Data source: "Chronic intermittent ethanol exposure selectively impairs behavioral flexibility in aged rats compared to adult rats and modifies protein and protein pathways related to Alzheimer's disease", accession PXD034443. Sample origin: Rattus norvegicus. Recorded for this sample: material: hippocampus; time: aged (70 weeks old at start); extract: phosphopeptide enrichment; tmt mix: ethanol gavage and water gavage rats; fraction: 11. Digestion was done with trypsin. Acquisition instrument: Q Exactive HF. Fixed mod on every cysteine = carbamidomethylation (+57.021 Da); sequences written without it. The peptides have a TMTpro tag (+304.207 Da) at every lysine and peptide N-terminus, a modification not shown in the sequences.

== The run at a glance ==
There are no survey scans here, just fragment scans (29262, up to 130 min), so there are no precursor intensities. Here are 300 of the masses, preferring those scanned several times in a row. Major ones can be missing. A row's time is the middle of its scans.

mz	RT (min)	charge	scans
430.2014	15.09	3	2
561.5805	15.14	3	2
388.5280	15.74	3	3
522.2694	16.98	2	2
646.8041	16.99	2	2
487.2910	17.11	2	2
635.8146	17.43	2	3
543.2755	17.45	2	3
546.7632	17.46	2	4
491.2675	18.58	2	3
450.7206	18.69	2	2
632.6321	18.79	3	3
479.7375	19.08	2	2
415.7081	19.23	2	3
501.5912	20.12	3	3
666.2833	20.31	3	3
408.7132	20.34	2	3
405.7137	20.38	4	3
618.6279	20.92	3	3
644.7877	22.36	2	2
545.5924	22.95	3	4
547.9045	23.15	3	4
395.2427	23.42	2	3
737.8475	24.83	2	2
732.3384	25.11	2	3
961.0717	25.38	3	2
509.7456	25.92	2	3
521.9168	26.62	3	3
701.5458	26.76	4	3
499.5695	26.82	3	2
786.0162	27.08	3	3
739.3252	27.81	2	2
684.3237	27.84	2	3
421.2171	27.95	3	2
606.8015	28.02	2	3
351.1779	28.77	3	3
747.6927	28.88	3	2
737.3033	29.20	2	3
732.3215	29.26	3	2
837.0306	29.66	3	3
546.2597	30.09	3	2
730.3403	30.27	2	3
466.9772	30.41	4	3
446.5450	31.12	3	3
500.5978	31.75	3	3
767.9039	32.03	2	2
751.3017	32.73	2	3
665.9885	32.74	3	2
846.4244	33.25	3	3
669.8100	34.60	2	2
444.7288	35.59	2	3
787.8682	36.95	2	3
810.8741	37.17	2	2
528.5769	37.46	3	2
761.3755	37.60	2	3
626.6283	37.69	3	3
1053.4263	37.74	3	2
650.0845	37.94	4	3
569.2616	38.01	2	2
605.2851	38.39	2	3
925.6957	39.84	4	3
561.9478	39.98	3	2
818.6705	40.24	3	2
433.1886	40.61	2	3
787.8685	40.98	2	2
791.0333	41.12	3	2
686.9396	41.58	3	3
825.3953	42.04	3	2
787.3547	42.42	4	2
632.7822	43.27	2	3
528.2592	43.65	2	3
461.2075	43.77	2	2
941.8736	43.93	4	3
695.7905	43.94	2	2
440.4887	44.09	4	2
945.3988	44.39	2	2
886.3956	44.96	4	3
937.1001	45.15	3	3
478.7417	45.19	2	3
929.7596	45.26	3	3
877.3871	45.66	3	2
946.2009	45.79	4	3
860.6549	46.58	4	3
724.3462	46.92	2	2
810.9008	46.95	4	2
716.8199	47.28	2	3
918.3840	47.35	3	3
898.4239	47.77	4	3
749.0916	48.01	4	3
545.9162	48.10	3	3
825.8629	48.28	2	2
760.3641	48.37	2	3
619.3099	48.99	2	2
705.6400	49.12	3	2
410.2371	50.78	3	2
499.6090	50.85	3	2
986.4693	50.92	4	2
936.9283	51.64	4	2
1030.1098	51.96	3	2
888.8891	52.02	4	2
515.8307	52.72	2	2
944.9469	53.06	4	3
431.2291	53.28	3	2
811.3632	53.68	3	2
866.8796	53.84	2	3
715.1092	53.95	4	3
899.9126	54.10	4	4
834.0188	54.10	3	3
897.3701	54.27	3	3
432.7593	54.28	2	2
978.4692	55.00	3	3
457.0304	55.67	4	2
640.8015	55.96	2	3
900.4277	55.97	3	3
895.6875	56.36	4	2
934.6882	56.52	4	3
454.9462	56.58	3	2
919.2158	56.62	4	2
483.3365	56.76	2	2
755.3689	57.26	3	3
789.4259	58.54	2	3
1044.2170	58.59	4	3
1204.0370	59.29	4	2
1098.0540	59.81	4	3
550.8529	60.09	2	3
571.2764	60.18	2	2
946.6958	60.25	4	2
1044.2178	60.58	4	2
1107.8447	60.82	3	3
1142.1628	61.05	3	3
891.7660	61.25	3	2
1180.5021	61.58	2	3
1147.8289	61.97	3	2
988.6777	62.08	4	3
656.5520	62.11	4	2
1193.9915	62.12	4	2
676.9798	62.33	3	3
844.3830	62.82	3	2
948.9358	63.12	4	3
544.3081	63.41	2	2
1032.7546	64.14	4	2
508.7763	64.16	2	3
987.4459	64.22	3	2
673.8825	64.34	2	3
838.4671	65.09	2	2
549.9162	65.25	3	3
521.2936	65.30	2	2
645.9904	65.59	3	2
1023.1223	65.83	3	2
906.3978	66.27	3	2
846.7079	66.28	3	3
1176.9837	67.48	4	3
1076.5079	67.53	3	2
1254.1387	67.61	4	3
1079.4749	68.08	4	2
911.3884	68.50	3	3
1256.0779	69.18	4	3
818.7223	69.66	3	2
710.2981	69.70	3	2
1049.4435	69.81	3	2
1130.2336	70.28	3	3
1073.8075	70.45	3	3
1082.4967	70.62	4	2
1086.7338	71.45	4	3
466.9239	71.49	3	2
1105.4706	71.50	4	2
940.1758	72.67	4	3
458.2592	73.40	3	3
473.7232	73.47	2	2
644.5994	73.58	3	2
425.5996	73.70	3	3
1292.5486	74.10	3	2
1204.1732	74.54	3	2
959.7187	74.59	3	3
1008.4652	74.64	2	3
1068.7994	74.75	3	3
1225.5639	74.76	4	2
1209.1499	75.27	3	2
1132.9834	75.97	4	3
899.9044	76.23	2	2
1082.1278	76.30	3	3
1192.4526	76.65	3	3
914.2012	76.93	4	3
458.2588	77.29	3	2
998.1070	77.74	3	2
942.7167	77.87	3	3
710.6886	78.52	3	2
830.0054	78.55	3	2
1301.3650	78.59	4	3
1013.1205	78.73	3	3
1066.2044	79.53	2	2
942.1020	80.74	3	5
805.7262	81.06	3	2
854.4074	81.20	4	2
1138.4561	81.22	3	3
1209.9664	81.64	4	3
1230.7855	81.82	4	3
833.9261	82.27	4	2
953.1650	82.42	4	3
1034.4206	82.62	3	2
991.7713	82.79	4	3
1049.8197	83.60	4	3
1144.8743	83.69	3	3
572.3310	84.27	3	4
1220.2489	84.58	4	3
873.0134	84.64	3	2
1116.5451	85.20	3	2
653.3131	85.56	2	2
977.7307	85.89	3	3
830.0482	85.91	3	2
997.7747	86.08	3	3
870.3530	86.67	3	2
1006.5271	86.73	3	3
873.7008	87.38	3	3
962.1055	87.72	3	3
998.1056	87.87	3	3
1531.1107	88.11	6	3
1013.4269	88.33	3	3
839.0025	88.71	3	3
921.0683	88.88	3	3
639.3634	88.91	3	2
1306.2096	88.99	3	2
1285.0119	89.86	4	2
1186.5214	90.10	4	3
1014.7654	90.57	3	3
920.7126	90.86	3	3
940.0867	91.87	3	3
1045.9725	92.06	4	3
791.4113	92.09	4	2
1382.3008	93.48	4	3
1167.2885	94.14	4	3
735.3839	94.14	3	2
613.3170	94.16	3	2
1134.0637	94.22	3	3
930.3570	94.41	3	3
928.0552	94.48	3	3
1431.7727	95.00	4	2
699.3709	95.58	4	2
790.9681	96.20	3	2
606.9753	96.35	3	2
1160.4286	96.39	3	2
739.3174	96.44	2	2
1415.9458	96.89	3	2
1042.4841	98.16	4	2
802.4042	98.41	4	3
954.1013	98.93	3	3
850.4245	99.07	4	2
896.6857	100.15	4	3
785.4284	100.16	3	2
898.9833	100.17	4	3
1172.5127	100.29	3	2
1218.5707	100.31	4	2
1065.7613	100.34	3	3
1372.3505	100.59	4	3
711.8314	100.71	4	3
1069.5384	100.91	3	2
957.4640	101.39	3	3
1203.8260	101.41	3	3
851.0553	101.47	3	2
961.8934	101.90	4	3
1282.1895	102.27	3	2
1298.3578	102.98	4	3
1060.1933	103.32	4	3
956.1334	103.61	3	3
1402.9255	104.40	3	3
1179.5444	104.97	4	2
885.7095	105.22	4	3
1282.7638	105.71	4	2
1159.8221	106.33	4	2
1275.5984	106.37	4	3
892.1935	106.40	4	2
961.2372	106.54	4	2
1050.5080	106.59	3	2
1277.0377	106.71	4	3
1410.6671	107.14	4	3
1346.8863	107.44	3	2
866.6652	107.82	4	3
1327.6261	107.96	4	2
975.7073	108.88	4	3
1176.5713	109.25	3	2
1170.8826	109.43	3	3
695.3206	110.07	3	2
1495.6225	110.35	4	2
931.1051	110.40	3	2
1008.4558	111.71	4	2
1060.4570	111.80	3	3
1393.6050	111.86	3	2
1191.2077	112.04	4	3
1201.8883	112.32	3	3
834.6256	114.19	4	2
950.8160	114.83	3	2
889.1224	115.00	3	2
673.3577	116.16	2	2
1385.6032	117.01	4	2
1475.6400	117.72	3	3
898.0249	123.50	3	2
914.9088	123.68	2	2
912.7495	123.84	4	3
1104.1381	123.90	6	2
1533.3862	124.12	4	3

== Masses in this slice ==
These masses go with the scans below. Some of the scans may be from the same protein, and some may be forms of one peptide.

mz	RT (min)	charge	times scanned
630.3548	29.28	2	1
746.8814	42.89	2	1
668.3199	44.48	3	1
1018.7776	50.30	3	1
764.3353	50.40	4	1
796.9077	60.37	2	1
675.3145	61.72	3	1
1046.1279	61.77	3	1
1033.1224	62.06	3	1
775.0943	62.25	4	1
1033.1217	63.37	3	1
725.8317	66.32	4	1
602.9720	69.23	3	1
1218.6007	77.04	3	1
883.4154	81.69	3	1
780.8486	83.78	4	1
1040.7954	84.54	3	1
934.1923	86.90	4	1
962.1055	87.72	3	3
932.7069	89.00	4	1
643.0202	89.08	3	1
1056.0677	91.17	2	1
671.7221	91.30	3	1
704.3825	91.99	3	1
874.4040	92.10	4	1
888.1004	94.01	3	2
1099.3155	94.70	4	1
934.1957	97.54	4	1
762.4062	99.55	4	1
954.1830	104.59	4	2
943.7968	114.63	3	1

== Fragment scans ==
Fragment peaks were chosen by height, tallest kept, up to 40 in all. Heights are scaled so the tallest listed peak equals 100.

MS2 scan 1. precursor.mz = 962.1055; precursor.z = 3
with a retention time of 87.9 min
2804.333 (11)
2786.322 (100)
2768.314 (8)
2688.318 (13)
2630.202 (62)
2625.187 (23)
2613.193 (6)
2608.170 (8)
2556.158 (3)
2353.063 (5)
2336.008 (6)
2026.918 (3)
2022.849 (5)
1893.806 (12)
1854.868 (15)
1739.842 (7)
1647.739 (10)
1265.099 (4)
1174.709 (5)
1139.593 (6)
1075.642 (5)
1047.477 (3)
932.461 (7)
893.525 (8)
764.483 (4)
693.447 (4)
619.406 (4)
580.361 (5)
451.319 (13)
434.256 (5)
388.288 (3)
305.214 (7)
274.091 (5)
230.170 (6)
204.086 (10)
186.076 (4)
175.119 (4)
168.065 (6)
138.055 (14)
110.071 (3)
Peak labels: 451.319 y1 +K | 580.361 y2 +E | 693.447 y3 +L | 764.483 y4 +A | 893.525 y5 +E | 1139.593 y7 +MD | 1739.842 y12 | 1854.868 y13 +D | 2026.918 y15 +GD | 434.256 b1 +E | 2353.063 y19-98 | 932.461 b7-98 | 1647.739 b13-98 | 1893.806 b15-98 | 2022.849 b16-98 | 2336.008 b19-98 | 305.214 intact tag
Best hit: ESVAS(ph)GDDRAEEDMDEALEK
Probability: 50%
Close rivals: ES(ph)VASGDDRAEEDMDEALEK 50%
From: Microtubule-associated protein 1B (Map1b, P15205)

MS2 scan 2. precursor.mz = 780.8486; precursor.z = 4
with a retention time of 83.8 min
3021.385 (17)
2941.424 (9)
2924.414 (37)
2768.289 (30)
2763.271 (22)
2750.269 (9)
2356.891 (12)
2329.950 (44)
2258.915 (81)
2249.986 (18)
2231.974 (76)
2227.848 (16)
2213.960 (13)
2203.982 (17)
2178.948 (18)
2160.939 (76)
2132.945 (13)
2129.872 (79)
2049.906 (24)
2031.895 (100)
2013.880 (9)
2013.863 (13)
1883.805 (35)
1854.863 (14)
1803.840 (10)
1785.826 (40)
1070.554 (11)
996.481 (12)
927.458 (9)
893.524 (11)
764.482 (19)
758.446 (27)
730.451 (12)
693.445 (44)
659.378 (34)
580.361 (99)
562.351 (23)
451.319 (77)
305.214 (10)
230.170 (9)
Peak labels: 451.319 y1 +K | 580.361 y2 +E | 693.445 y3 +L | 764.482 y4 +A | 893.524 y5 +E | 1854.863 y13 | 927.458 b5 | 2227.848 b16 | 2356.891 b17 +E | 562.351 y2-18 | 659.378 b3-98 | 758.446 b4-98 | 996.481 b6-98 | 1883.805 b14-98 | 2129.872 b16-98 | 2258.915 b17-98 | 2329.950 b18-98 | 305.214 intact tag
Best hit: RES(ph)VAS(ph)GDDRAEEDMDEALEK
Probability: 99%
From: Microtubule-associated protein 1B (Map1b, P15205)

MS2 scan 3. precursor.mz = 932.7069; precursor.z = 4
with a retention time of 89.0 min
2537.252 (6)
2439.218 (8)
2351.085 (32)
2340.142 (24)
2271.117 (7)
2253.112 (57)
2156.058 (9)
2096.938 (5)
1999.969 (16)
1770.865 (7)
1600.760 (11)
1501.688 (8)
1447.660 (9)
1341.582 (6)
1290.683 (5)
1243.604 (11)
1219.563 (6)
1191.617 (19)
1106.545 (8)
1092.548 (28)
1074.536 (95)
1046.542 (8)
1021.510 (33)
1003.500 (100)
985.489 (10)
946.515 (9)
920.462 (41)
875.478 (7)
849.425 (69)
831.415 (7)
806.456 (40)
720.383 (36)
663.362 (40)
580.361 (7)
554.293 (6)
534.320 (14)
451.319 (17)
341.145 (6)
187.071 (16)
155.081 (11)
Peak labels: 451.319 y1 +K | 580.361 y2 +E | 806.456 y4 +PE | 1341.582 y8 | 2351.085 y18 | 1219.563 y19^2 +S | 534.320 b3 +ASA | 663.362 b4 +E | 720.383 b5 +G | 849.425 b6 +E | 920.462 b7 +A | 1021.510 b8 +T | 1092.548 b9 +A | 1191.617 b10 +V | 1290.683 b11 +V | 875.478 y5-98 | 946.515 y6-98 | 1106.545 y7-98 | 1243.604 y8-98 | 1501.688 y10-98 | 1600.760 y11-98 | 1770.865 y13-98 | 1999.969 y15-98 | 2156.058 y17-98 | 2253.112 y18-98 | 2340.142 y19-98 | 2439.218 y20-98 | 831.415 b6-18 | 1074.536 b9-18 | 155.081 internal PG | 187.071 internal EG | 554.293 internal PGVTQA
Best hit: ASAEGEATAVVSPGVTQAVVEEHCAS(ph)PEEK
Probability: 99%
From: Microtubule-associated protein 1B (Map1b, P15205)

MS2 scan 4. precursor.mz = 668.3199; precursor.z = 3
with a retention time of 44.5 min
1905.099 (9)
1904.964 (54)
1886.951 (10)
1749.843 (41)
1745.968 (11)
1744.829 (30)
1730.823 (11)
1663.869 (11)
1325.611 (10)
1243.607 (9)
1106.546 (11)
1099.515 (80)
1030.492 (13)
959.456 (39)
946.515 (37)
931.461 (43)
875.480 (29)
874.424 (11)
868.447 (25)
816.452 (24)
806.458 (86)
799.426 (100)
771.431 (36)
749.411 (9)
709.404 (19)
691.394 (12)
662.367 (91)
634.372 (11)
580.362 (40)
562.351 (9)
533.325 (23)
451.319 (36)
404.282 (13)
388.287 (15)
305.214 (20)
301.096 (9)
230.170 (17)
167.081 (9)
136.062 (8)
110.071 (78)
Against scan 3, the neutral mass is about 1724.86 Da lighter. Recurring here: scan 3's y1, y2 and y4.
Peak labels: 451.319 y1 +K | 580.362 y2 +E | 709.404 y3 +E | 806.458 y4 +P | 404.282 b1 +V | 533.325 b2 +E | 662.367 b3 +E | 799.426 b4 +H | 959.456 b5 +C | 1030.492 b6 +A | 562.351 y2-18 | 691.394 y3-18 | 875.480 y5-98 | 946.515 y6-98 | 1106.546 y7-98 | 1243.607 y8-98 | 1099.515 b7-98 | 1325.611 b9-98 | 634.372 a3 | 771.431 a4 | 931.461 a5 | 110.071 imm H | 305.214 intact tag
Best hit: VEEHCAS(ph)PEEK
Probability: 99%
From: Microtubule-associated protein 1B (Map1b, P15205)

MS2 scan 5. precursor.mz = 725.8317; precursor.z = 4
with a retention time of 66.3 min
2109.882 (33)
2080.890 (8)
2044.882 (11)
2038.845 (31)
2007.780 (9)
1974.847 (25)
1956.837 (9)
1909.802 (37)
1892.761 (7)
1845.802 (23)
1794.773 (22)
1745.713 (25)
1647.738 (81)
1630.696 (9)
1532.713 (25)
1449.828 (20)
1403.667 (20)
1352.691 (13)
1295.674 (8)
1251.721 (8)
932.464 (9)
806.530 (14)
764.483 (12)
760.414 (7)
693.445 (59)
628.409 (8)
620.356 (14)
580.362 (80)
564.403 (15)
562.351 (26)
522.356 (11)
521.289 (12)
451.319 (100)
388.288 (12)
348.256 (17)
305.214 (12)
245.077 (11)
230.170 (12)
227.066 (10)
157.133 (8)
Relative to scan 2, this peptide measures about 220.07 Da lighter. Recurring here: that scan's y1, y2, y3 and y4. Moved by the same mass: scan 2's b16 to 2007.780 (b15 here).
Peak labels: 451.319 y1 +K | 580.362 y2 +E | 693.445 y3 +L | 764.483 y4 +A | 521.289 b2 +ES | 620.356 b3 +V | 1630.696 b12 | 1745.713 b13 +D | 1892.761 b14 +M(ox) | 2007.780 b15 +D | 562.351 y2-18 | 760.414 b5-98 | 932.464 b7-98 | 1403.667 b11-98 | 1532.713 b12-98 | 1647.738 b13-98 | 1794.773 b14-98 | 1909.802 b15-98 | 2038.845 b16-98 | 2109.882 b17-98 | 227.066 internal ED-18 | 245.077 internal ED | 305.214 intact tag
Best hit: ESVAS(ph)GDDRAEEDM(ox)DEALEK
Probability: 99%
From: Microtubule-associated protein 1B (Map1b, P15205)

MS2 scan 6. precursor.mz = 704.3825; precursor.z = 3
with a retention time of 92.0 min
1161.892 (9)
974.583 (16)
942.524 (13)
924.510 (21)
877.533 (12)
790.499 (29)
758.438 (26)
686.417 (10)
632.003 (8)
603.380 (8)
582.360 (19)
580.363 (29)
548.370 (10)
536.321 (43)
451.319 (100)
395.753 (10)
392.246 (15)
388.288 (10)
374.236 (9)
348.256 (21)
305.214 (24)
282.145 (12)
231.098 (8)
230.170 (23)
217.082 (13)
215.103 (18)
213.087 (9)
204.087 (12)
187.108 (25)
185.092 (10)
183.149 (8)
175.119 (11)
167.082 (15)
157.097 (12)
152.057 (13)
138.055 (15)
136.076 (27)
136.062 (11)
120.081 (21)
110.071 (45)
Peak labels: 451.319 y1 +K | 580.363 y2 +E | 790.499 y4 +PI | 395.753 y4^2 | 877.533 y5 +S | 974.583 y6 +P | 536.321 y7^2 +P | 392.246 b1 +S | 758.438 b5-98 | 942.524 b7-98 | 282.145 internal PSP | 305.214 intact tag
Best hit: SPSLS(ph)PSPPSPIEK
Probability: 80%
Close rivals: SPS(ph)LSPSPPSPIEK 10%; SPSLSPS(ph)PPSPIEK 5%
From: Microtubule-associated protein 1B (Map1b, P15205)

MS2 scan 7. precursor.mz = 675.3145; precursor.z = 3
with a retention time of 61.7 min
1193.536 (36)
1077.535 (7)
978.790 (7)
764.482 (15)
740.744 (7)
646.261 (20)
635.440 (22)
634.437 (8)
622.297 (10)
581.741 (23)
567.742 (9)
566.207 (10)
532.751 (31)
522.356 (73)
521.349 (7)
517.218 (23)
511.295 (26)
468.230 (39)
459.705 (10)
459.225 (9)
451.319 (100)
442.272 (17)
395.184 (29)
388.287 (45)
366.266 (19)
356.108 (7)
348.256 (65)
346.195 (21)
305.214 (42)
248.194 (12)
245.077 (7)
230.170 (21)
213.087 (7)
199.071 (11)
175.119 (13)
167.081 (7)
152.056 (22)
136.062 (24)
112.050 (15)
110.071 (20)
Peak labels: 451.319 y1 +K | 522.356 y2 +A | 635.440 y3 +I | 764.482 y4 +E | 442.272 b1 +H | 566.207 b6^2 | 511.295 b2-98 | 395.184 b4-98^2 | 459.705 b5-98^2 | 517.218 b6-98^2 | 581.741 b7-98^2 | 646.261 b8-98^2 | 245.077 internal ED | 110.071 imm H | 305.214 intact tag
Best hit: HS(ph)PT(ph)EDEEIAK
Probability: 99%
From: Microtubule-associated protein 1B (Map1b, P15205)

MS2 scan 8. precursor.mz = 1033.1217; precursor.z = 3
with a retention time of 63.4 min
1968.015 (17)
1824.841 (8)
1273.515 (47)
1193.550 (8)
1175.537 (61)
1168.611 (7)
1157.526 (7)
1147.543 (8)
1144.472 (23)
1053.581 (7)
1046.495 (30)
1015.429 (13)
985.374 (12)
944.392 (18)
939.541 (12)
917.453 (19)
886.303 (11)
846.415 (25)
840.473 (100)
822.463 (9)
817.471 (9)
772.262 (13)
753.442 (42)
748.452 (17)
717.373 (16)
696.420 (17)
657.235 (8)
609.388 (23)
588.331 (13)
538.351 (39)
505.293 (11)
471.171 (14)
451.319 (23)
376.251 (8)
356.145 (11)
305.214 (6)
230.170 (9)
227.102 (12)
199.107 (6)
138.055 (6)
Peak labels: 451.319 y1 +K | 538.351 y2 +S | 609.388 y3 +A | 696.420 y4 +S | 753.442 y5 +G | 840.473 y6 +S | 939.541 y7 +V | 1053.581 y8 +N | 1168.611 y9 +D | 1824.841 y15 | 376.251 b1 +A | 505.293 b2 +E | 944.392 b5 +T(ph)EE | 1015.429 b6 +A | 1144.472 b7 +E | 1273.515 b8 +E | 822.463 y6-18 | 588.331 b3-98 | 717.373 b4-98 | 846.415 b5-98 | 917.453 b6-98 | 1046.495 b7-98 | 1175.537 b8-98 | 199.107 internal EP-28 | 227.102 internal EP | 356.145 internal EEP | 471.171 internal PEED | 657.235 internal PEEDGE | 305.214 intact tag
Best hit: AET(ph)EEAEEPEEDGEDNVSGSASK
Probability: 99%
From: Microtubule-associated protein 1B (Map1b, P15205)

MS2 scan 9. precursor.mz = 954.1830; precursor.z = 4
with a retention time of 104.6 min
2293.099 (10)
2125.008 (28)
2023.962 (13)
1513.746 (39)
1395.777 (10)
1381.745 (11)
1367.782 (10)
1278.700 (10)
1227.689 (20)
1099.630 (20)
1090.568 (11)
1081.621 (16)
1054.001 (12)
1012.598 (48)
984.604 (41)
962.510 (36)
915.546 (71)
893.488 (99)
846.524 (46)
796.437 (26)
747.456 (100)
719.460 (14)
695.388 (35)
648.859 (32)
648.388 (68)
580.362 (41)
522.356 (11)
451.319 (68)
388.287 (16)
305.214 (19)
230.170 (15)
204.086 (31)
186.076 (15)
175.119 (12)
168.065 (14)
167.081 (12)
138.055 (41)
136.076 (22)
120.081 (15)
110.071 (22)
Peak labels: 451.319 y1 +K | 580.362 y2 +E | 695.388 y3 +D | 796.437 y4 +T | 893.488 y5 +P | 648.388 b3 +TLE | 747.456 b4 +V | 846.524 b5 +V | 962.510 y6-98 | 1090.568 y7-98 | 1513.746 y10-98 | 915.546 b6-98 | 1012.598 b7-98 | 1099.630 b8-98 | 1227.689 b9-98 | 719.460 a4 | 110.071 imm H | 136.076 imm Y | 305.214 intact tag
Best hit: TLEVVS(ph)PSQSVTGS(ph)AGHTPYYQS(ph)PTDEK
Probability: 90%
Close rivals: TLEVVS(ph)PS(ph)QSVTGSAGHTPYYQS(ph)PTDEK 5%
From: Microtubule-associated protein 1B (Map1b, P15205)

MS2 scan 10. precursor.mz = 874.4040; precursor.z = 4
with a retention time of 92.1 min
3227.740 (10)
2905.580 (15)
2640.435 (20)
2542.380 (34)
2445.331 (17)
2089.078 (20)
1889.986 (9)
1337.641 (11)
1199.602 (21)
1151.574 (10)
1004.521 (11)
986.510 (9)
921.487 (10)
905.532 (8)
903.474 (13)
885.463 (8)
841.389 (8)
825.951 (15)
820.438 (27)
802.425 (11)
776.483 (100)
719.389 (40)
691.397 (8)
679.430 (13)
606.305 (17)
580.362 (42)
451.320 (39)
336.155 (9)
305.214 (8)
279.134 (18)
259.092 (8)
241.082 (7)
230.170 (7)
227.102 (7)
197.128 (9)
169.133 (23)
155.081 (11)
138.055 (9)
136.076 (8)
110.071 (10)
Peak labels: 451.320 y1 +K | 580.362 y2 +E | 679.430 y3 +V | 776.483 y4 +P | 905.532 y5 +E | 606.305 b3 +DEG | 719.389 b4 +I | 820.438 b5 +T | 921.487 b6 +T | 1151.574 b8 +TE | 1337.641 b10 +GE | 802.425 b5-18 | 903.474 b6-18 | 1004.521 b7-18 | 691.397 a4 | 169.133 internal PV-28 | 197.128 internal PV | 227.102 internal PE | 241.082 internal EE-18 | 259.092 internal EE | 305.214 intact tag
Best hit: DEGITTTEGEGECEQT(ph)PEELEPVEK
Probability: 90%
From: Microtubule-associated protein 1B (Map1b, P15205)

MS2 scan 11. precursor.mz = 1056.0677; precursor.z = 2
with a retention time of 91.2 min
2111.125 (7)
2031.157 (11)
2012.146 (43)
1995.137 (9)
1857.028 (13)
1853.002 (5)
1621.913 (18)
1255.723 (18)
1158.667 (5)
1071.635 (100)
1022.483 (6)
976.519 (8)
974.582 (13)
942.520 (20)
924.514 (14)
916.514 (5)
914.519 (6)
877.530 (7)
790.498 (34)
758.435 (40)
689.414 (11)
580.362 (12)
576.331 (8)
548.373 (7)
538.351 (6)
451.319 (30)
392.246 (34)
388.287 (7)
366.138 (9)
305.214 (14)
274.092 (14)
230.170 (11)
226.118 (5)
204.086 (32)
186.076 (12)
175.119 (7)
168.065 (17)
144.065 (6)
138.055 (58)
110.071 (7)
Peak labels: 451.319 y1 +K | 580.362 y2 +E | 790.498 y4 +PI | 877.530 y5 +S | 974.582 y6 +P | 1071.635 y7 +P | 1158.667 y8 +S | 1255.723 y9 +P | 392.246 b1 +S | 576.331 b3 +PS | 689.414 b4 +L | 1621.913 y13-98 | 758.435 b5-98 | 942.520 b7-98 | 1022.483 b7-18 | 2111.125 prec | 305.214 intact tag
Best hit: SPSLS(ph)PSPPSPIEK
Probability: 99%
From: Microtubule-associated protein 1B (Map1b, P15205)

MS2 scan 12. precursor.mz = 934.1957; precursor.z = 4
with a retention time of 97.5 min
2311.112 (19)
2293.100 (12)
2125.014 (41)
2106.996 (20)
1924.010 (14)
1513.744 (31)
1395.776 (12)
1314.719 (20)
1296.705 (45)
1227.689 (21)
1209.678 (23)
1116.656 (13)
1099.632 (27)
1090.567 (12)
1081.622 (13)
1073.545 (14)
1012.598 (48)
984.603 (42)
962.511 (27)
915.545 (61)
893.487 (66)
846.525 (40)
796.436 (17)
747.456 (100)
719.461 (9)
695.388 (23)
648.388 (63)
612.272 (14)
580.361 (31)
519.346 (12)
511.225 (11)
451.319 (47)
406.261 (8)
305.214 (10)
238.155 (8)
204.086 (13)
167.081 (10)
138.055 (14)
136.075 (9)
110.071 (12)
Relative to scan 9, the neutral mass is about 79.95 Da lighter. The peaks in common include that scan's b3, b4, b5, y1, y2, y3, y4 and y5.
Peak labels: 451.319 y1 +K | 580.361 y2 +E | 695.388 y3 +D | 796.436 y4 +T | 893.487 y5 +P | 406.261 b1 +T | 519.346 b2 +L | 648.388 b3 +E | 747.456 b4 +V | 846.525 b5 +V | 962.511 y6-98 | 1090.567 y7-98 | 1513.744 y10-98 | 2125.014 y17-98 | 2311.112 y19-98 | 915.545 b6-98 | 1012.598 b7-98 | 1099.632 b8-98 | 1227.689 b9-98 | 1314.719 b10-98 | 1924.010 b17-98 | 719.461 a4 | 110.071 imm H | 136.075 imm Y | 305.214 intact tag
Best hit: TLEVVS(ph)PSQSVTGSAGHTPYYQS(ph)PTDEK
Probability: 95%
From: Microtubule-associated protein 1B (Map1b, P15205)

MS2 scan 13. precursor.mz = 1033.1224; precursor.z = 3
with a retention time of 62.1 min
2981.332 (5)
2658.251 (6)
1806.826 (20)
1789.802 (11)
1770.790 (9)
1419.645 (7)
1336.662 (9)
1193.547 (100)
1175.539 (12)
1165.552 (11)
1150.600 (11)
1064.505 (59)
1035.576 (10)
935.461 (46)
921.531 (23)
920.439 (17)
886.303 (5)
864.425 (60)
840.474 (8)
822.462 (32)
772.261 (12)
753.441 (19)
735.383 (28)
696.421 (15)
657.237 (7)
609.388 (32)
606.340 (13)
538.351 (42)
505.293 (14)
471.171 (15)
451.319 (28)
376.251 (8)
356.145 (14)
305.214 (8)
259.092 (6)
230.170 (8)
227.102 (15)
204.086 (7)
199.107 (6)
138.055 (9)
Same precursor as scan 8. A modification may sit on another residue here, which would move the fragments between the two sites. The peaks in common include that scan's b1, b2, y1, y2, y3, y4 and y5.
Peak labels: 451.319 y1 +K | 538.351 y2 +S | 609.388 y3 +A | 696.421 y4 +S | 753.441 y5 +G | 920.439 y6 +S(ph) | 376.251 b1 +A | 505.293 b2 +E | 606.340 b3 +T | 735.383 b4 +E | 864.425 b5 +E | 935.461 b6 +A | 1064.505 b7 +E | 1193.547 b8 +E | 1419.645 b10 +PE | 822.462 y6-98 | 921.531 y7-98 | 1035.576 y8-98 | 1150.600 y9-98 | 1336.662 y11-98 | 1806.826 y15-98 | 1175.539 b8-18 | 1165.552 a8 | 199.107 internal EP-28 | 227.102 internal EP | 259.092 internal EE | 356.145 internal EEP | 471.171 internal PEED | 657.237 internal PEEDGE | 305.214 intact tag
Best hit: AETEEAEEPEEDGEDNVS(ph)GSASK
Probability: 99%
From: Microtubule-associated protein 1B (Map1b, P15205)

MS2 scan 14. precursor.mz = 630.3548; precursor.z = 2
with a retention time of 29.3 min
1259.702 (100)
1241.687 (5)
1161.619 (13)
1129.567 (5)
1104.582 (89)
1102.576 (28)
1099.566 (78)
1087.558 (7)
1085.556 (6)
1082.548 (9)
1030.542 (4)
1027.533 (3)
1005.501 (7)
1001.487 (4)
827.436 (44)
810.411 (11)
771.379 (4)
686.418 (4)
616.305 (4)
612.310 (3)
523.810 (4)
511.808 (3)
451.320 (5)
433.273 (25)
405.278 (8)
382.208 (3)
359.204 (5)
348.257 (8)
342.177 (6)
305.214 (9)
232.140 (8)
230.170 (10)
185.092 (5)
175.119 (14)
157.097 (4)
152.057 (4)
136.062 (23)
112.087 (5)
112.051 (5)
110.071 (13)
Peak labels: 175.119 y1 +R | 359.204 y3 +PS | 827.436 y8 | 433.273 b1 +Q | 686.418 b4 +PGV | 342.177 y3-17 | 810.411 y8-17 | 405.278 a1 | 1259.702 prec | 112.087 imm R-17 | 305.214 intact tag
Best hit: QPGVQSPSR
Probability: 98%
From: Microtubule-associated protein 1B (Map1b, P15205)

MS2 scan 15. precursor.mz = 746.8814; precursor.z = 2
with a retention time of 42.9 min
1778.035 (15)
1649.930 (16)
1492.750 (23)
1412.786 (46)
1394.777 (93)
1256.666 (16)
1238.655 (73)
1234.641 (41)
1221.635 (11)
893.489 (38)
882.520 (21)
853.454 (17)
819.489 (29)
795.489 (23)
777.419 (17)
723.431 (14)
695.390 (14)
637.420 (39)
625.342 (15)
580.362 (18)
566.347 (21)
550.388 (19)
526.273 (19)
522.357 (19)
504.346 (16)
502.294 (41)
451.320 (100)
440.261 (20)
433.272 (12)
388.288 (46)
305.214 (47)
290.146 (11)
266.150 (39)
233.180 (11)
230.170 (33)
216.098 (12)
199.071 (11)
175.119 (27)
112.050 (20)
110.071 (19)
Against scan 12, the neutral mass is about 2241.01 Da lighter. The peaks in common include scan 12's y1, y2, y3 and y5.
Peak labels: 451.320 y1 +K | 580.362 y2 +E | 695.390 y3 +D | 893.489 y5 +PT | 433.272 b1 +Q | 502.294 b2-98 | 1492.750 prec | 305.214 intact tag
Best hit: QS(ph)PTDEK
Probability: 99%
From: Microtubule-associated protein 1B (Map1b, P15205)

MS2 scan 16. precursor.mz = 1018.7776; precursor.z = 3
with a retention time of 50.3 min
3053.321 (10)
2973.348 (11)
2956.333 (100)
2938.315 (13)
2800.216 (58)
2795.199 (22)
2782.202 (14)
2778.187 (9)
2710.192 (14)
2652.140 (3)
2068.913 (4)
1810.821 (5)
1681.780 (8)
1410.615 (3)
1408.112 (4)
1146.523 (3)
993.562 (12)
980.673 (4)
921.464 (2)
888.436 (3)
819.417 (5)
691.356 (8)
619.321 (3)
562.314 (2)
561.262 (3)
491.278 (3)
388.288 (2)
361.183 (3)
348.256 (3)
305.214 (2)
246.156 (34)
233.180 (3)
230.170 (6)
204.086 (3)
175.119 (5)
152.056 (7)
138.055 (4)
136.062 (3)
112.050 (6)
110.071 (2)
Peak labels: 175.119 y1 +R | 246.156 y2 +A | 361.183 y3 +D | 561.262 y5 +AE | 993.562 y6 +K | 619.321 y8^2 +ED | 1681.780 y12 | 1810.821 y13 +E | 2068.913 y15 +EE | 491.278 b2 +GE | 562.314 b3 +A | 691.356 b4 +E | 819.417 b5 +Q | 888.436 b6-98 | 1146.523 b8-98 | 305.214 intact tag
Best hit: GEAEQS(ph)EEEGEEEEDKAEDAR
Probability: 99%
From: Microtubule-associated protein 1B (Map1b, P15205)

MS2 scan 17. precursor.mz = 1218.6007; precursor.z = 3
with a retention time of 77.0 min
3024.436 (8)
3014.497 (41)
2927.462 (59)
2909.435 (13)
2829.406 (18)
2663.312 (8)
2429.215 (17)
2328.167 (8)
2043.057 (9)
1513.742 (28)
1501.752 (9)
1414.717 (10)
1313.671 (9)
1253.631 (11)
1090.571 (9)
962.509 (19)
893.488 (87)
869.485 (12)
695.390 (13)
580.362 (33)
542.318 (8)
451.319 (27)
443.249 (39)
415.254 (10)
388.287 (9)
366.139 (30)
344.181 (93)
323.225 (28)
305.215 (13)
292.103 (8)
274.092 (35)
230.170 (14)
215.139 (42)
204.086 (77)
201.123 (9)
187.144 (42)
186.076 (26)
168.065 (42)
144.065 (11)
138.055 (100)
Compared with scan 12, the neutral mass is about 79.97 Da lighter. Shared peaks include that scan's y1, y2, y3 and y5.
Peak labels: 451.319 y1 +K | 580.362 y2 +E | 695.390 y3 +D | 893.488 y5 +PT | 2043.057 b18 | 962.509 y6-98 | 1090.571 y7-98 | 1253.631 y8-98 | 1513.742 y10-98 | 2663.312 b23-98 | 305.215 intact tag
Best hit: TLEVVSPSQSVTGSAGHTPYYQS(ph)PTDEK
Probability: 90%
From: Microtubule-associated protein 1B (Map1b, P15205)

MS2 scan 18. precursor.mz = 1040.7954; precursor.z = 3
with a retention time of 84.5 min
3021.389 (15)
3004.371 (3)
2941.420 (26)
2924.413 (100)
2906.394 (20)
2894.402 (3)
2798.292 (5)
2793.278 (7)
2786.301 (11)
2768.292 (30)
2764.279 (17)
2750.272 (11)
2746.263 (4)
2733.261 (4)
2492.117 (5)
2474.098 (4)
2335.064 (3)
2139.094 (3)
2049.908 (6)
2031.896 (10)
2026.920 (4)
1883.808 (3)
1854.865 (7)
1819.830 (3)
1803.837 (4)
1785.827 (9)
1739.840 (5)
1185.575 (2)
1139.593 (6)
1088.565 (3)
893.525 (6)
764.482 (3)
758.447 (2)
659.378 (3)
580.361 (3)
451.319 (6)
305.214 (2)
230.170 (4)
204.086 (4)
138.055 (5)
The same neutral mass as scan 2, at another charge. The peaks in common include that scan's y1, y2, y4, y5 and y13.
Peak labels: 451.319 y1 +K | 580.361 y2 +E | 764.482 y4 +AL | 893.525 y5 +E | 1139.593 y7 +MD | 1739.840 y12 | 1854.865 y13 +D | 2026.920 y15 +GD | 659.378 b3-98 | 758.447 b4-98 | 1883.808 b14-98 | 305.214 intact tag
Best hit: RES(ph)VAS(ph)GDDRAEEDMDEALEK
Probability: 90%
From: Microtubule-associated protein 1B (Map1b, P15205)

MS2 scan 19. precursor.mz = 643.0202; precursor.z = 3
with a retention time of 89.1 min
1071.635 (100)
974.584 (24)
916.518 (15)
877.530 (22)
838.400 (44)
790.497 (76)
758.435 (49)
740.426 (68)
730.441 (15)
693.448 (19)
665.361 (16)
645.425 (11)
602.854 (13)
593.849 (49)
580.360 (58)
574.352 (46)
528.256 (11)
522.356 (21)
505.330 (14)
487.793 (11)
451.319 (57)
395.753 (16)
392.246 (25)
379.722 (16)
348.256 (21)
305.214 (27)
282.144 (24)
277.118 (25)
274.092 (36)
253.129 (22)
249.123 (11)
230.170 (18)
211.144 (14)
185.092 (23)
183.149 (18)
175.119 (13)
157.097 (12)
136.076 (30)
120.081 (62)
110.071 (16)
Relative to scan 11, the neutral mass is about 184.08 Da lighter. Shared peaks include that scan's b1, y1, y2, y4, y5, y6 and y7. Moved by the same mass: scan 11's b4 to 505.330 (b2 here).
Peak labels: 451.319 y1 +K | 580.360 y2 +E | 693.448 y3 +I | 790.497 y4 +P | 395.753 y4^2 | 877.530 y5 +S | 974.584 y6 +P | 487.793 y6^2 | 1071.635 y7 +P | 392.246 b1 +S | 505.330 b2 +L | 574.352 b3-98 | 758.435 b5-98 | 838.400 b5-18 | 157.097 internal PS-28 | 183.149 internal PI-28 | 185.092 internal PS | 211.144 internal PI | 282.144 internal PSP | 305.214 intact tag
Best hit: SLS(ph)PSPPSPIEK
Probability: 98%
From: Microtubule-associated protein 1B (Map1b, P15205)

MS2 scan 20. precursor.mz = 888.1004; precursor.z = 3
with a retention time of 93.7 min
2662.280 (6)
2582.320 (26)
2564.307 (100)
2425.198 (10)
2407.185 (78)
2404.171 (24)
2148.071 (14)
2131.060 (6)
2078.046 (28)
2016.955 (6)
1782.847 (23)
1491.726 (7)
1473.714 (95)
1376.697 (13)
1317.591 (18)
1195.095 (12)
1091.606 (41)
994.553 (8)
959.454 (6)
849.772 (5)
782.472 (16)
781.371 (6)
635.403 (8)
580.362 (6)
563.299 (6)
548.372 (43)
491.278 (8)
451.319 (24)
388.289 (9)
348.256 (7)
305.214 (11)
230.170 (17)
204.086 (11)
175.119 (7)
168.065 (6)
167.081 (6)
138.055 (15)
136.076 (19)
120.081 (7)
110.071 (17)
Peak labels: 451.319 y1 +K | 548.372 y2 +P | 635.403 y3 +S | 782.472 y4 +F | 994.553 y6 +PD | 1091.606 y7 +P | 563.299 b2 +EE | 2131.060 y16-98 | 959.454 b5-17 | 1473.714 b10-98 | 1782.847 b13-98 | 2016.955 b15-98 | 2662.280 prec | 120.081 imm F | 305.214 intact tag
Best hit: EECPRPMSIS(ph)PPDFSPK
Probability: 70%
Close rivals: EECPRPMS(ph)ISPPDFSPK 25%
From: Microtubule-associated protein 1B (Map1b, P15205)

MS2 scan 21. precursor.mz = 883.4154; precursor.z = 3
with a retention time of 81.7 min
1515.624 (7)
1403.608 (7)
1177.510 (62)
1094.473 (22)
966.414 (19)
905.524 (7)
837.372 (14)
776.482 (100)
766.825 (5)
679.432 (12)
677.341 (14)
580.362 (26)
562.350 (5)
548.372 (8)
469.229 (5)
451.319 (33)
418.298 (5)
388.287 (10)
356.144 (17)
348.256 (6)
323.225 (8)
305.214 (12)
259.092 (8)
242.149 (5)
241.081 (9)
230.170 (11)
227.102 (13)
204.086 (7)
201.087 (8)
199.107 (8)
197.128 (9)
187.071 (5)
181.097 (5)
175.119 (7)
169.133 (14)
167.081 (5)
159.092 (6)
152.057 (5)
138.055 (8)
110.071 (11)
Relative to scan 10, this peptide measures about 846.36 Da lighter. Recurring here: scan 10's y1, y2, y3, y4 and y5.
Peak labels: 451.319 y1 +K | 580.362 y2 +E | 679.432 y3 +V | 776.482 y4 +P | 905.524 y5 +E | 677.341 b4 | 837.372 b5 +C | 966.414 b6 +E | 1094.473 b7 +Q | 562.350 y2-18 | 1177.510 b8-98 | 1403.608 b10-98 | 169.133 internal PV-28 | 187.071 internal EG | 197.128 internal PV | 199.107 internal PE-28 | 227.102 internal PE | 241.081 internal EE-18 | 259.092 internal EE | 356.144 internal PEE | 469.229 internal PEEL | 305.214 intact tag
Best hit: GEGECEQT(ph)PEELEPVEK
Probability: 99%
From: Microtubule-associated protein 1B (Map1b, P15205)

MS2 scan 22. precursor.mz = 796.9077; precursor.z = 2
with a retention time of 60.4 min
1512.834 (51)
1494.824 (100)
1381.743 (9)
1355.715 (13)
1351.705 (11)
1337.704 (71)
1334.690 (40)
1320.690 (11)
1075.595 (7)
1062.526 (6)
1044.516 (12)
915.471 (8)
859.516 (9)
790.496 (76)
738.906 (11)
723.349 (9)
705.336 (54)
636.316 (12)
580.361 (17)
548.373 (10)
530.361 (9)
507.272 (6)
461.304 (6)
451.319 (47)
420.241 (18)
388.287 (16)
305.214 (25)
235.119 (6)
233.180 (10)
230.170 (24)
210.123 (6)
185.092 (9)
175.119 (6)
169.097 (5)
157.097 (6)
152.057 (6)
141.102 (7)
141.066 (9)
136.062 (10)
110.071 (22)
Peak labels: 451.319 y1 +K | 580.361 y2 +E | 790.496 y4 +PI | 420.241 b1 +D | 507.272 b2 +S | 636.316 b3 +E | 859.516 y5-98 | 1075.595 y7-98 | 705.336 b4-98 | 915.471 b6-98 | 1044.516 b7-98 | 305.214 intact tag
Best hit: DSES(ph)PIEK
Probability: 99%
From: Microtubule-associated protein 1B (Map1b, P15205)

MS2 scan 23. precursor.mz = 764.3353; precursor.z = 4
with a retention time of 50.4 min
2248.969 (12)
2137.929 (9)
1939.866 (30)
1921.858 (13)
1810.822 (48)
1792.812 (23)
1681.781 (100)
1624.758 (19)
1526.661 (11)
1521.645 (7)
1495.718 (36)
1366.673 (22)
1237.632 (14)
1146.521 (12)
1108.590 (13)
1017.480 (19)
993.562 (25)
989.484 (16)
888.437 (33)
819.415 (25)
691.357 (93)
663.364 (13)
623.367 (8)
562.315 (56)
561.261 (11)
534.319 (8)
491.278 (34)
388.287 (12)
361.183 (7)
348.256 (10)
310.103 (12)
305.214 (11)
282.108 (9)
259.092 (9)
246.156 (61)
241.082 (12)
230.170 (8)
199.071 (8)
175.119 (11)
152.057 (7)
Same neutral mass as scan 16, at another charge and at about the same time. Shared peaks include that scan's b5, y1, y2, y3, y5, y6, y12 and y13.
Peak labels: 175.119 y1 +R | 246.156 y2 +A | 361.183 y3 +D | 561.261 y5 +AE | 993.562 y6 +K | 1108.590 y7 +D | 1237.632 y8 +E | 1366.673 y9 +E | 1495.718 y10 +E | 1624.758 y11 +E | 1681.781 y12 +G | 1810.822 y13 +E | 1939.866 y14 +E | 491.278 b2 +GE | 562.315 b3 +A | 691.357 b4 +E | 819.415 b5 +Q | 1792.812 y13-18 | 1921.858 y14-18 | 2137.929 y16-98 | 888.437 b6-98 | 1017.480 b7-98 | 1146.521 b8-98 | 534.319 a3 | 663.364 a4 | 241.082 internal EE-18 | 259.092 internal EE | 305.214 intact tag
Best hit: GEAEQS(ph)EEEGEEEEDKAEDAR
Probability: 99%
From: Microtubule-associated protein 1B (Map1b, P15205)

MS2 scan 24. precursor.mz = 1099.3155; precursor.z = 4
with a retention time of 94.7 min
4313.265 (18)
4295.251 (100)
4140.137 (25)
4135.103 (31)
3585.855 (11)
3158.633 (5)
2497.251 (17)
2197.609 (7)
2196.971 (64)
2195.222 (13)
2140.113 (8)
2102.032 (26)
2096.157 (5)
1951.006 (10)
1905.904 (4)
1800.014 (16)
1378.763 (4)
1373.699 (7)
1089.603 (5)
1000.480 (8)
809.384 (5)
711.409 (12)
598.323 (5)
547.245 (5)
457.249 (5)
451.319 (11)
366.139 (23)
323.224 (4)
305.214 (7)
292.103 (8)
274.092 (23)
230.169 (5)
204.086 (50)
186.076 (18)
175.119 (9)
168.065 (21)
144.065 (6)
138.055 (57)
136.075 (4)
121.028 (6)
Peak labels: 175.119 y1 +R | 547.245 y4 +ENE | 1905.904 y13 | 2102.032 y15 +PV | 2497.251 y19 | 3585.855 y26 | 809.384 b4 | 598.323 b3-98 | 711.409 b4-98 | 1800.014 b11-98 | 2096.157 b14-98 | 2195.222 b15-98 | 2197.609 prec^2 | 305.214 intact tag
Best hit: S(ph)SHLPTEVTEKPQAVPVSFEFTEAKDENER
Probability: 55%
Close rivals: SS(ph)HLPTEVTEKPQAVPVSFEFTEAKDENER 35%
From: Microtubule-associated protein 1B (Map1b, P15205)

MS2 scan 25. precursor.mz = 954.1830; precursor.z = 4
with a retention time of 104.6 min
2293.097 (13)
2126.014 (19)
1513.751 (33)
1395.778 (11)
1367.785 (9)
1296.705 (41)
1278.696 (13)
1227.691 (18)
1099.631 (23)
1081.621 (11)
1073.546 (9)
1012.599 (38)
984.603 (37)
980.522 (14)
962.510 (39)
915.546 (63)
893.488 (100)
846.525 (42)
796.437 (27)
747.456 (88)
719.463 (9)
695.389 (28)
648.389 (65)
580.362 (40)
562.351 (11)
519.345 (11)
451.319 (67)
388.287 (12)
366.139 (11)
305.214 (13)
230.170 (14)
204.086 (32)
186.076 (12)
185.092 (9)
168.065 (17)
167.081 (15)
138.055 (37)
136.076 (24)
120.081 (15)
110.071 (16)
Same precursor as scan 9 and at about the same time. A modification may sit on another residue here, which would move the fragments between the two sites. Shared peaks include that scan's b3, b4, b5, y1, y2, y3, y4 and y5.
Peak labels: 451.319 y1 +K | 580.362 y2 +E | 695.389 y3 +D | 796.437 y4 +T | 893.488 y5 +P | 519.345 b2 +TL | 648.389 b3 +E | 747.456 b4 +V | 846.525 b5 +V | 562.351 y2-18 | 962.510 y6-98 | 1513.751 y10-98 | 915.546 b6-98 | 1012.599 b7-98 | 1099.631 b8-98 | 1227.691 b9-98 | 719.463 a4 | 167.081 internal PS-18 | 185.092 internal PS | 110.071 imm H | 136.076 imm Y | 305.214 intact tag
Best hit: TLEVVS(ph)PSQSVT(ph)GSAGHTPYYQS(ph)PTDEK
Probability: 85%
From: Microtubule-associated protein 1B (Map1b, P15205)

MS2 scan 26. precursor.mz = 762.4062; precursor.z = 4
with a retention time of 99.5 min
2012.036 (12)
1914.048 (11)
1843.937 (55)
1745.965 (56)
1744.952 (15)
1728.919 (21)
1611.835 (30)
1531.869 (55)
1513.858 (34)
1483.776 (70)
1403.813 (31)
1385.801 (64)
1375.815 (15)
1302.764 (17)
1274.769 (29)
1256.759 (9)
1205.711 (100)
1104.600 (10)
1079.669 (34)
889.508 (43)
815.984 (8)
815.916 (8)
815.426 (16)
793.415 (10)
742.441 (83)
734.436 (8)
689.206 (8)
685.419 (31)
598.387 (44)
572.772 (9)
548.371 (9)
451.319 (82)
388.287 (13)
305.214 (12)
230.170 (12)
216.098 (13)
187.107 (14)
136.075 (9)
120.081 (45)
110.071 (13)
Peak labels: 451.319 y1 +K | 598.387 y2 +F | 685.419 y3 +S | 742.441 y4 +G | 889.508 y5 +F | 1104.600 y7 +SQ | 1079.669 b5 | 815.426 b10^2 | 1728.919 b11 +V | 1843.937 b12 +D | 1205.711 b7-98 | 1302.764 b8-98 | 1403.813 b9-98 | 1483.776 b9-18 | 1531.869 b10-98 | 1611.835 b10-18 | 1745.965 b12-98 | 2012.036 b14-18 | 187.107 internal VS | 216.098 internal SQ | 120.081 imm F | 305.214 intact tag
Best hit: KLGGDGS(ph)PTQVDVSQFGSFK
Probability: 98%
From: Microtubule-associated protein 1B (Map1b, P15205)

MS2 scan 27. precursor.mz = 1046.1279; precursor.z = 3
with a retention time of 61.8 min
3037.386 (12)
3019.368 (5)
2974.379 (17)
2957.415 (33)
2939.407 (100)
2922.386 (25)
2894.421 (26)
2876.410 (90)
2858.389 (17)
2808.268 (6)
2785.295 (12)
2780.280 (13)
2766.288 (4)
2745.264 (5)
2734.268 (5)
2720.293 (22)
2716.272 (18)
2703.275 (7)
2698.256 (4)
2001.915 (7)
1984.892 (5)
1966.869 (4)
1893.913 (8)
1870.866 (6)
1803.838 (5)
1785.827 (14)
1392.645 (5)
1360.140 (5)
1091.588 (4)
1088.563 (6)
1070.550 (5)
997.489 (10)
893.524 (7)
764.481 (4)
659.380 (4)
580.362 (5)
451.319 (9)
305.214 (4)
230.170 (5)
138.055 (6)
Compared with scan 2, this peptide measures about 16.00 Da heavier. Shared peaks include scan 2's y1, y2, y4 and y5. Moved by the same mass: scan 2's y13 to 1870.866.
Peak labels: 451.319 y1 +K | 580.362 y2 +E | 764.481 y4 +AL | 893.524 y5 +E | 1870.866 y13 | 1091.588 y7-64 | 659.380 b3-98 | 305.214 intact tag
Best hit: RES(ph)VAS(ph)GDDRAEEDM(ox)DEALEK
Probability: 90%
From: Microtubule-associated protein 1B (Map1b, P15205)

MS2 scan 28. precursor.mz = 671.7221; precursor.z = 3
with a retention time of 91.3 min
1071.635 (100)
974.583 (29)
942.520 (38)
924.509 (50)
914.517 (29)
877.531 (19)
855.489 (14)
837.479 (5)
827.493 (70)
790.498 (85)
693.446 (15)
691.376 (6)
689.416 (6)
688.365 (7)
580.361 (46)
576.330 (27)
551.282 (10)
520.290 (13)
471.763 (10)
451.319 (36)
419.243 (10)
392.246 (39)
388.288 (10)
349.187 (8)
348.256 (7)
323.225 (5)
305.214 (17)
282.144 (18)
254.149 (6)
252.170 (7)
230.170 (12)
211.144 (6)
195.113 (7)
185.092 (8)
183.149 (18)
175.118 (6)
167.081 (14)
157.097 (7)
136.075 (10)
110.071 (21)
Against scan 11, the neutral mass is about 97.98 Da lighter. The peaks in common include scan 11's b3, b4, y1, y2, y4, y5, y6 and y7.
Peak labels: 451.319 y1 +K | 580.361 y2 +E | 693.446 y3 +I | 790.498 y4 +P | 877.531 y5 +S | 974.583 y6 +P | 1071.635 y7 +P | 392.246 b1 +S | 576.330 b3 +PS | 689.416 b4 +L | 855.489 b6 +S(-h2o)P | 942.520 b7 +S | 837.479 b6-18 | 924.509 b7-18 | 827.493 a6 | 157.097 internal PS-28 | 167.081 internal S(-h2o)P | 183.149 internal PI-28 | 185.092 internal PS | 195.113 internal PP | 211.144 internal PI | 282.144 internal PSP | 551.282 internal PSLS(-h2o)PS | 305.214 intact tag
Best hit: SPSLS(-h2o)PSPPSPIEK
Probability: 75%
Close rivals: SPSLSPS(-h2o)PPSPIEK 10%
From: Microtubule-associated protein 1B (Map1b, P15205)

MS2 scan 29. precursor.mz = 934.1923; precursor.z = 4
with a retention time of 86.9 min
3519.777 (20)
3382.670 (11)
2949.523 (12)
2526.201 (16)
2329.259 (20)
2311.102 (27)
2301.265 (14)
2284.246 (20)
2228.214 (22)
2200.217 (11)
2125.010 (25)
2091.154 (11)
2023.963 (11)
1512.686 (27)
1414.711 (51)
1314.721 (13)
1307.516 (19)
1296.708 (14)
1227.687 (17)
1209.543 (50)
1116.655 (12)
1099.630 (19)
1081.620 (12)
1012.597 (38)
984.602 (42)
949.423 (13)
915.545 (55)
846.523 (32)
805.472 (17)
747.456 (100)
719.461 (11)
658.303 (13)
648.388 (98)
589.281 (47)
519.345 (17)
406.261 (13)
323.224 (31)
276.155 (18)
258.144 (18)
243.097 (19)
The same precursor as scan 12, but 11 min earlier. Shared peaks include that scan's b1, b2, b3, b4 and b5.
Peak labels: 406.261 b1 +T | 519.345 b2 +L | 648.388 b3 +E | 747.456 b4 +V | 846.523 b5 +V | 2023.963 y16-98 | 2125.010 y17-98 | 2311.102 y19-98 | 2526.201 y21-98 | 915.545 b6-98 | 1012.597 b7-98 | 1099.630 b8-98 | 1227.687 b9-98 | 1314.721 b10-98 | 719.461 a4 | 258.144 internal VTG
Best hit: TLEVVS(ph)PSQSVTGSAGHTPYYQS(ph)PTDEK
Probability: 50%
Close rivals: TLEVVS(ph)PSQSVTGSAGHT(ph)PYYQSPTDEK 15%; TLEVVS(ph)PSQSVTGS(ph)AGHTPYYQSPTDEK 10%; TLEVVS(ph)PSQSVTGSAGHTPYYQSPT(ph)DEK 5%
From: Microtubule-associated protein 1B (Map1b, P15205)

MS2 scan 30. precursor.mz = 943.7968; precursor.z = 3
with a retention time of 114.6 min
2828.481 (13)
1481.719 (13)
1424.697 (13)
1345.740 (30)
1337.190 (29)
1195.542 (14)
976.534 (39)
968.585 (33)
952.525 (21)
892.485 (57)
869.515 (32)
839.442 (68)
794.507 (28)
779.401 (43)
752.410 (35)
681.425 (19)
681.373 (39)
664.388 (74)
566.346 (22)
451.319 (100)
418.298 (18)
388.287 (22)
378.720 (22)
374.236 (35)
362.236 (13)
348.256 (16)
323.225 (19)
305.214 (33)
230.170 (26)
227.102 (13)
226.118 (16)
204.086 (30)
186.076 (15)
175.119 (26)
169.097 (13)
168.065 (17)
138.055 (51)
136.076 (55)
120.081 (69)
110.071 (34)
Peak labels: 451.319 y1 +K | 566.346 y2 +D | 681.373 y3 +D | 752.410 y4 +A | 839.442 y5 +S | 952.525 y6 +L | 779.401 b4 | 892.485 b5 +I | 681.425 b4-98 | 794.507 b5-98 | 120.081 imm F | 136.076 imm Y | 305.214 intact tag
Best hit: S(ph)PPLIGSESAYEDFLSADDK
Probability: 90%
From: Microtubule-associated protein 1B (Map1b, P15205)

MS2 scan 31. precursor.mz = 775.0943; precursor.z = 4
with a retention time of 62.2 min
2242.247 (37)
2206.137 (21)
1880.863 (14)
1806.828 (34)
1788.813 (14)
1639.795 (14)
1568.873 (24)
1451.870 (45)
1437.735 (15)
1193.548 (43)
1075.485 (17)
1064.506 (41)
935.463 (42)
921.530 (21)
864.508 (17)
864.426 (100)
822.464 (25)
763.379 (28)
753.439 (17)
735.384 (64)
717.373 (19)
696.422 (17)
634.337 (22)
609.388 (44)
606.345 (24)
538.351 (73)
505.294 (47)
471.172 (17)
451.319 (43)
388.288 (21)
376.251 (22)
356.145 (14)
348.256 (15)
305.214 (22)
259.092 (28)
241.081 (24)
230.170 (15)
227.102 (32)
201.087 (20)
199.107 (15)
The same neutral mass as scan 13, in a different charge state and at about the same time. The peaks in common include that scan's b6, b7, b8, y1, y2, y3, y4 and y5.
Peak labels: 451.319 y1 +K | 538.351 y2 +S | 609.388 y3 +A | 696.422 y4 +S | 753.439 y5 +G | 376.251 b1 +A | 505.294 b2 +E | 606.345 b3 +T | 735.384 b4 +E | 864.426 b5 +E | 935.463 b6 +A | 1064.506 b7 +E | 1193.548 b8 +E | 822.464 y6-98 | 921.530 y7-98 | 1806.828 y15-98 | 717.373 b4-18 | 348.256 a1 | 199.107 internal EP-28 | 201.087 internal EA | 227.102 internal EP | 241.081 internal EE-18 | 259.092 internal EE | 356.145 internal EEP | 471.172 internal PEED | 305.214 intact tag
Best hit: AETEEAEEPEEDGEDNVS(ph)GSASK
Probability: 99%
From: Microtubule-associated protein 1B (Map1b, P15205)

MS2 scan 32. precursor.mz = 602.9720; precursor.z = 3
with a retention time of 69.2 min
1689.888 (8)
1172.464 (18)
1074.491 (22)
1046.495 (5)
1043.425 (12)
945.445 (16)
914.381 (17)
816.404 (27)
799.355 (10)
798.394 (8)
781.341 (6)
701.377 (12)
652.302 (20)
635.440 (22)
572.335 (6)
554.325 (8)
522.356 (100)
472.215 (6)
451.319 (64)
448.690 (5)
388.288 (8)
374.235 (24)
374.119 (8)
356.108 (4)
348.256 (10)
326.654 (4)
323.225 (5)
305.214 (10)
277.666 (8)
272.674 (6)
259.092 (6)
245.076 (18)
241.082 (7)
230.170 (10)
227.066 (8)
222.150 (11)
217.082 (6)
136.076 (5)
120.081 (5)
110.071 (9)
Relative to scan 7, the neutral mass is about 217.03 Da lighter. The peaks in common include that scan's y1, y2 and y3.
Peak labels: 451.319 y1 +K | 522.356 y2 +A | 635.440 y3 +I | 472.215 b1 +S(ph) | 799.355 b4 +PTE | 914.381 b5 +D | 1043.425 b6 +E | 1172.464 b7 +E | 374.235 y4-17^2 | 572.335 b3-98 | 652.302 b3-18 | 701.377 b4-98 | 781.341 b4-18 | 816.404 b5-98 | 945.445 b6-98 | 1074.491 b7-98 | 217.082 internal ED-28 | 227.066 internal ED-18 | 241.082 internal EE-18 | 245.076 internal ED | 259.092 internal EE | 356.108 internal EDE-18 | 374.119 internal EDE | 305.214 intact tag
Best hit: S(ph)PTEDEEIAK
Probability: 99%
From: Microtubule-associated protein 1B (Map1b, P15205)

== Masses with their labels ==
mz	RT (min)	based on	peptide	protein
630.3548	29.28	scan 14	QPGVQSPSR	Map1b
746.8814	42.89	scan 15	QS(ph)PTDEK	Map1b
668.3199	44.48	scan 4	VEEHCAS(ph)PEEK	Map1b
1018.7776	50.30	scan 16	GEAEQS(ph)EEEGEEEEDKAEDAR	Map1b
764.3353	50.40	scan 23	GEAEQS(ph)EEEGEEEEDKAEDAR	Map1b
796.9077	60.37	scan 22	DSES(ph)PIEK	Map1b
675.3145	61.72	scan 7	HS(ph)PT(ph)EDEEIAK	Map1b
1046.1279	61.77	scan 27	RES(ph)VAS(ph)GDDRAEEDM(ox)DEALEK	Map1b
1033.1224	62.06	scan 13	AETEEAEEPEEDGEDNVS(ph)GSASK	Map1b
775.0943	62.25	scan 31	AETEEAEEPEEDGEDNVS(ph)GSASK	Map1b
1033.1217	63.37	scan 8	AET(ph)EEAEEPEEDGEDNVSGSASK	Map1b
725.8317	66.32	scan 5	ESVAS(ph)GDDRAEEDM(ox)DEALEK	Map1b
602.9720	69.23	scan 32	S(ph)PTEDEEIAK	Map1b
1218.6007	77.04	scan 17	TLEVVSPSQSVTGSAGHTPYYQS(ph)PTDEK	Map1b
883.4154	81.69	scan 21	GEGECEQT(ph)PEELEPVEK	Map1b
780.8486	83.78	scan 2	RES(ph)VAS(ph)GDDRAEEDMDEALEK	Map1b
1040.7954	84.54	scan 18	RES(ph)VAS(ph)GDDRAEEDMDEALEK	Map1b
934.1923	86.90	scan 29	TLEVVS(ph)PSQSVTGSAGHTPYYQS(ph)PTDEK (site uncertain)	Map1b
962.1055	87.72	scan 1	ESVAS(ph)GDDRAEEDMDEALEK (site uncertain)	Map1b
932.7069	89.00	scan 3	ASAEGEATAVVSPGVTQAVVEEHCAS(ph)PEEK	Map1b
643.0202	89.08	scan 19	SLS(ph)PSPPSPIEK	Map1b
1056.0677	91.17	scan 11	SPSLS(ph)PSPPSPIEK	Map1b
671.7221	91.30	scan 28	SPSLS(-h2o)PSPPSPIEK (site uncertain)	Map1b
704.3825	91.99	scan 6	SPSLS(ph)PSPPSPIEK (site uncertain)	Map1b
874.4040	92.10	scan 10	DEGITTTEGEGECEQT(ph)PEELEPVEK	Map1b
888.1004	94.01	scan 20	EECPRPMSIS(ph)PPDFSPK (site uncertain)	Map1b
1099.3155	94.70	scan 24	S(ph)SHLPTEVTEKPQAVPVSFEFTEAKDENER (site uncertain)	Map1b
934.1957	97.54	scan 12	TLEVVS(ph)PSQSVTGSAGHTPYYQS(ph)PTDEK	Map1b
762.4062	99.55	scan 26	KLGGDGS(ph)PTQVDVSQFGSFK	Map1b
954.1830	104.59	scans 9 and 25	TLEVVS(ph)PSQSVTGS(ph)AGHTPYYQS(ph)PTDEK (site uncertain)	Map1b
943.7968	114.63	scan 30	S(ph)PPLIGSESAYEDFLSADDK	Map1b

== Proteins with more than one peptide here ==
- Scans 1, 2, 3, 4, 5, 6, 7, 8, 9, 10, 11, 12, 13, 14, 15, 16, 17, 18, 19, 20, 21, 22, 23, 24, 25, 26, 27, 28, 29, 30, 31 and 32: 20 peptides of Microtubule-associated protein 1B (Map1b, P15205). These scans cover residues 886-910, 939-972, 983-1024, 1065-1073, 1248-1261, 1280-1367, 1379-1386, 1393-1412, 1488-1507 and 1604-1620 of its 2461 residues.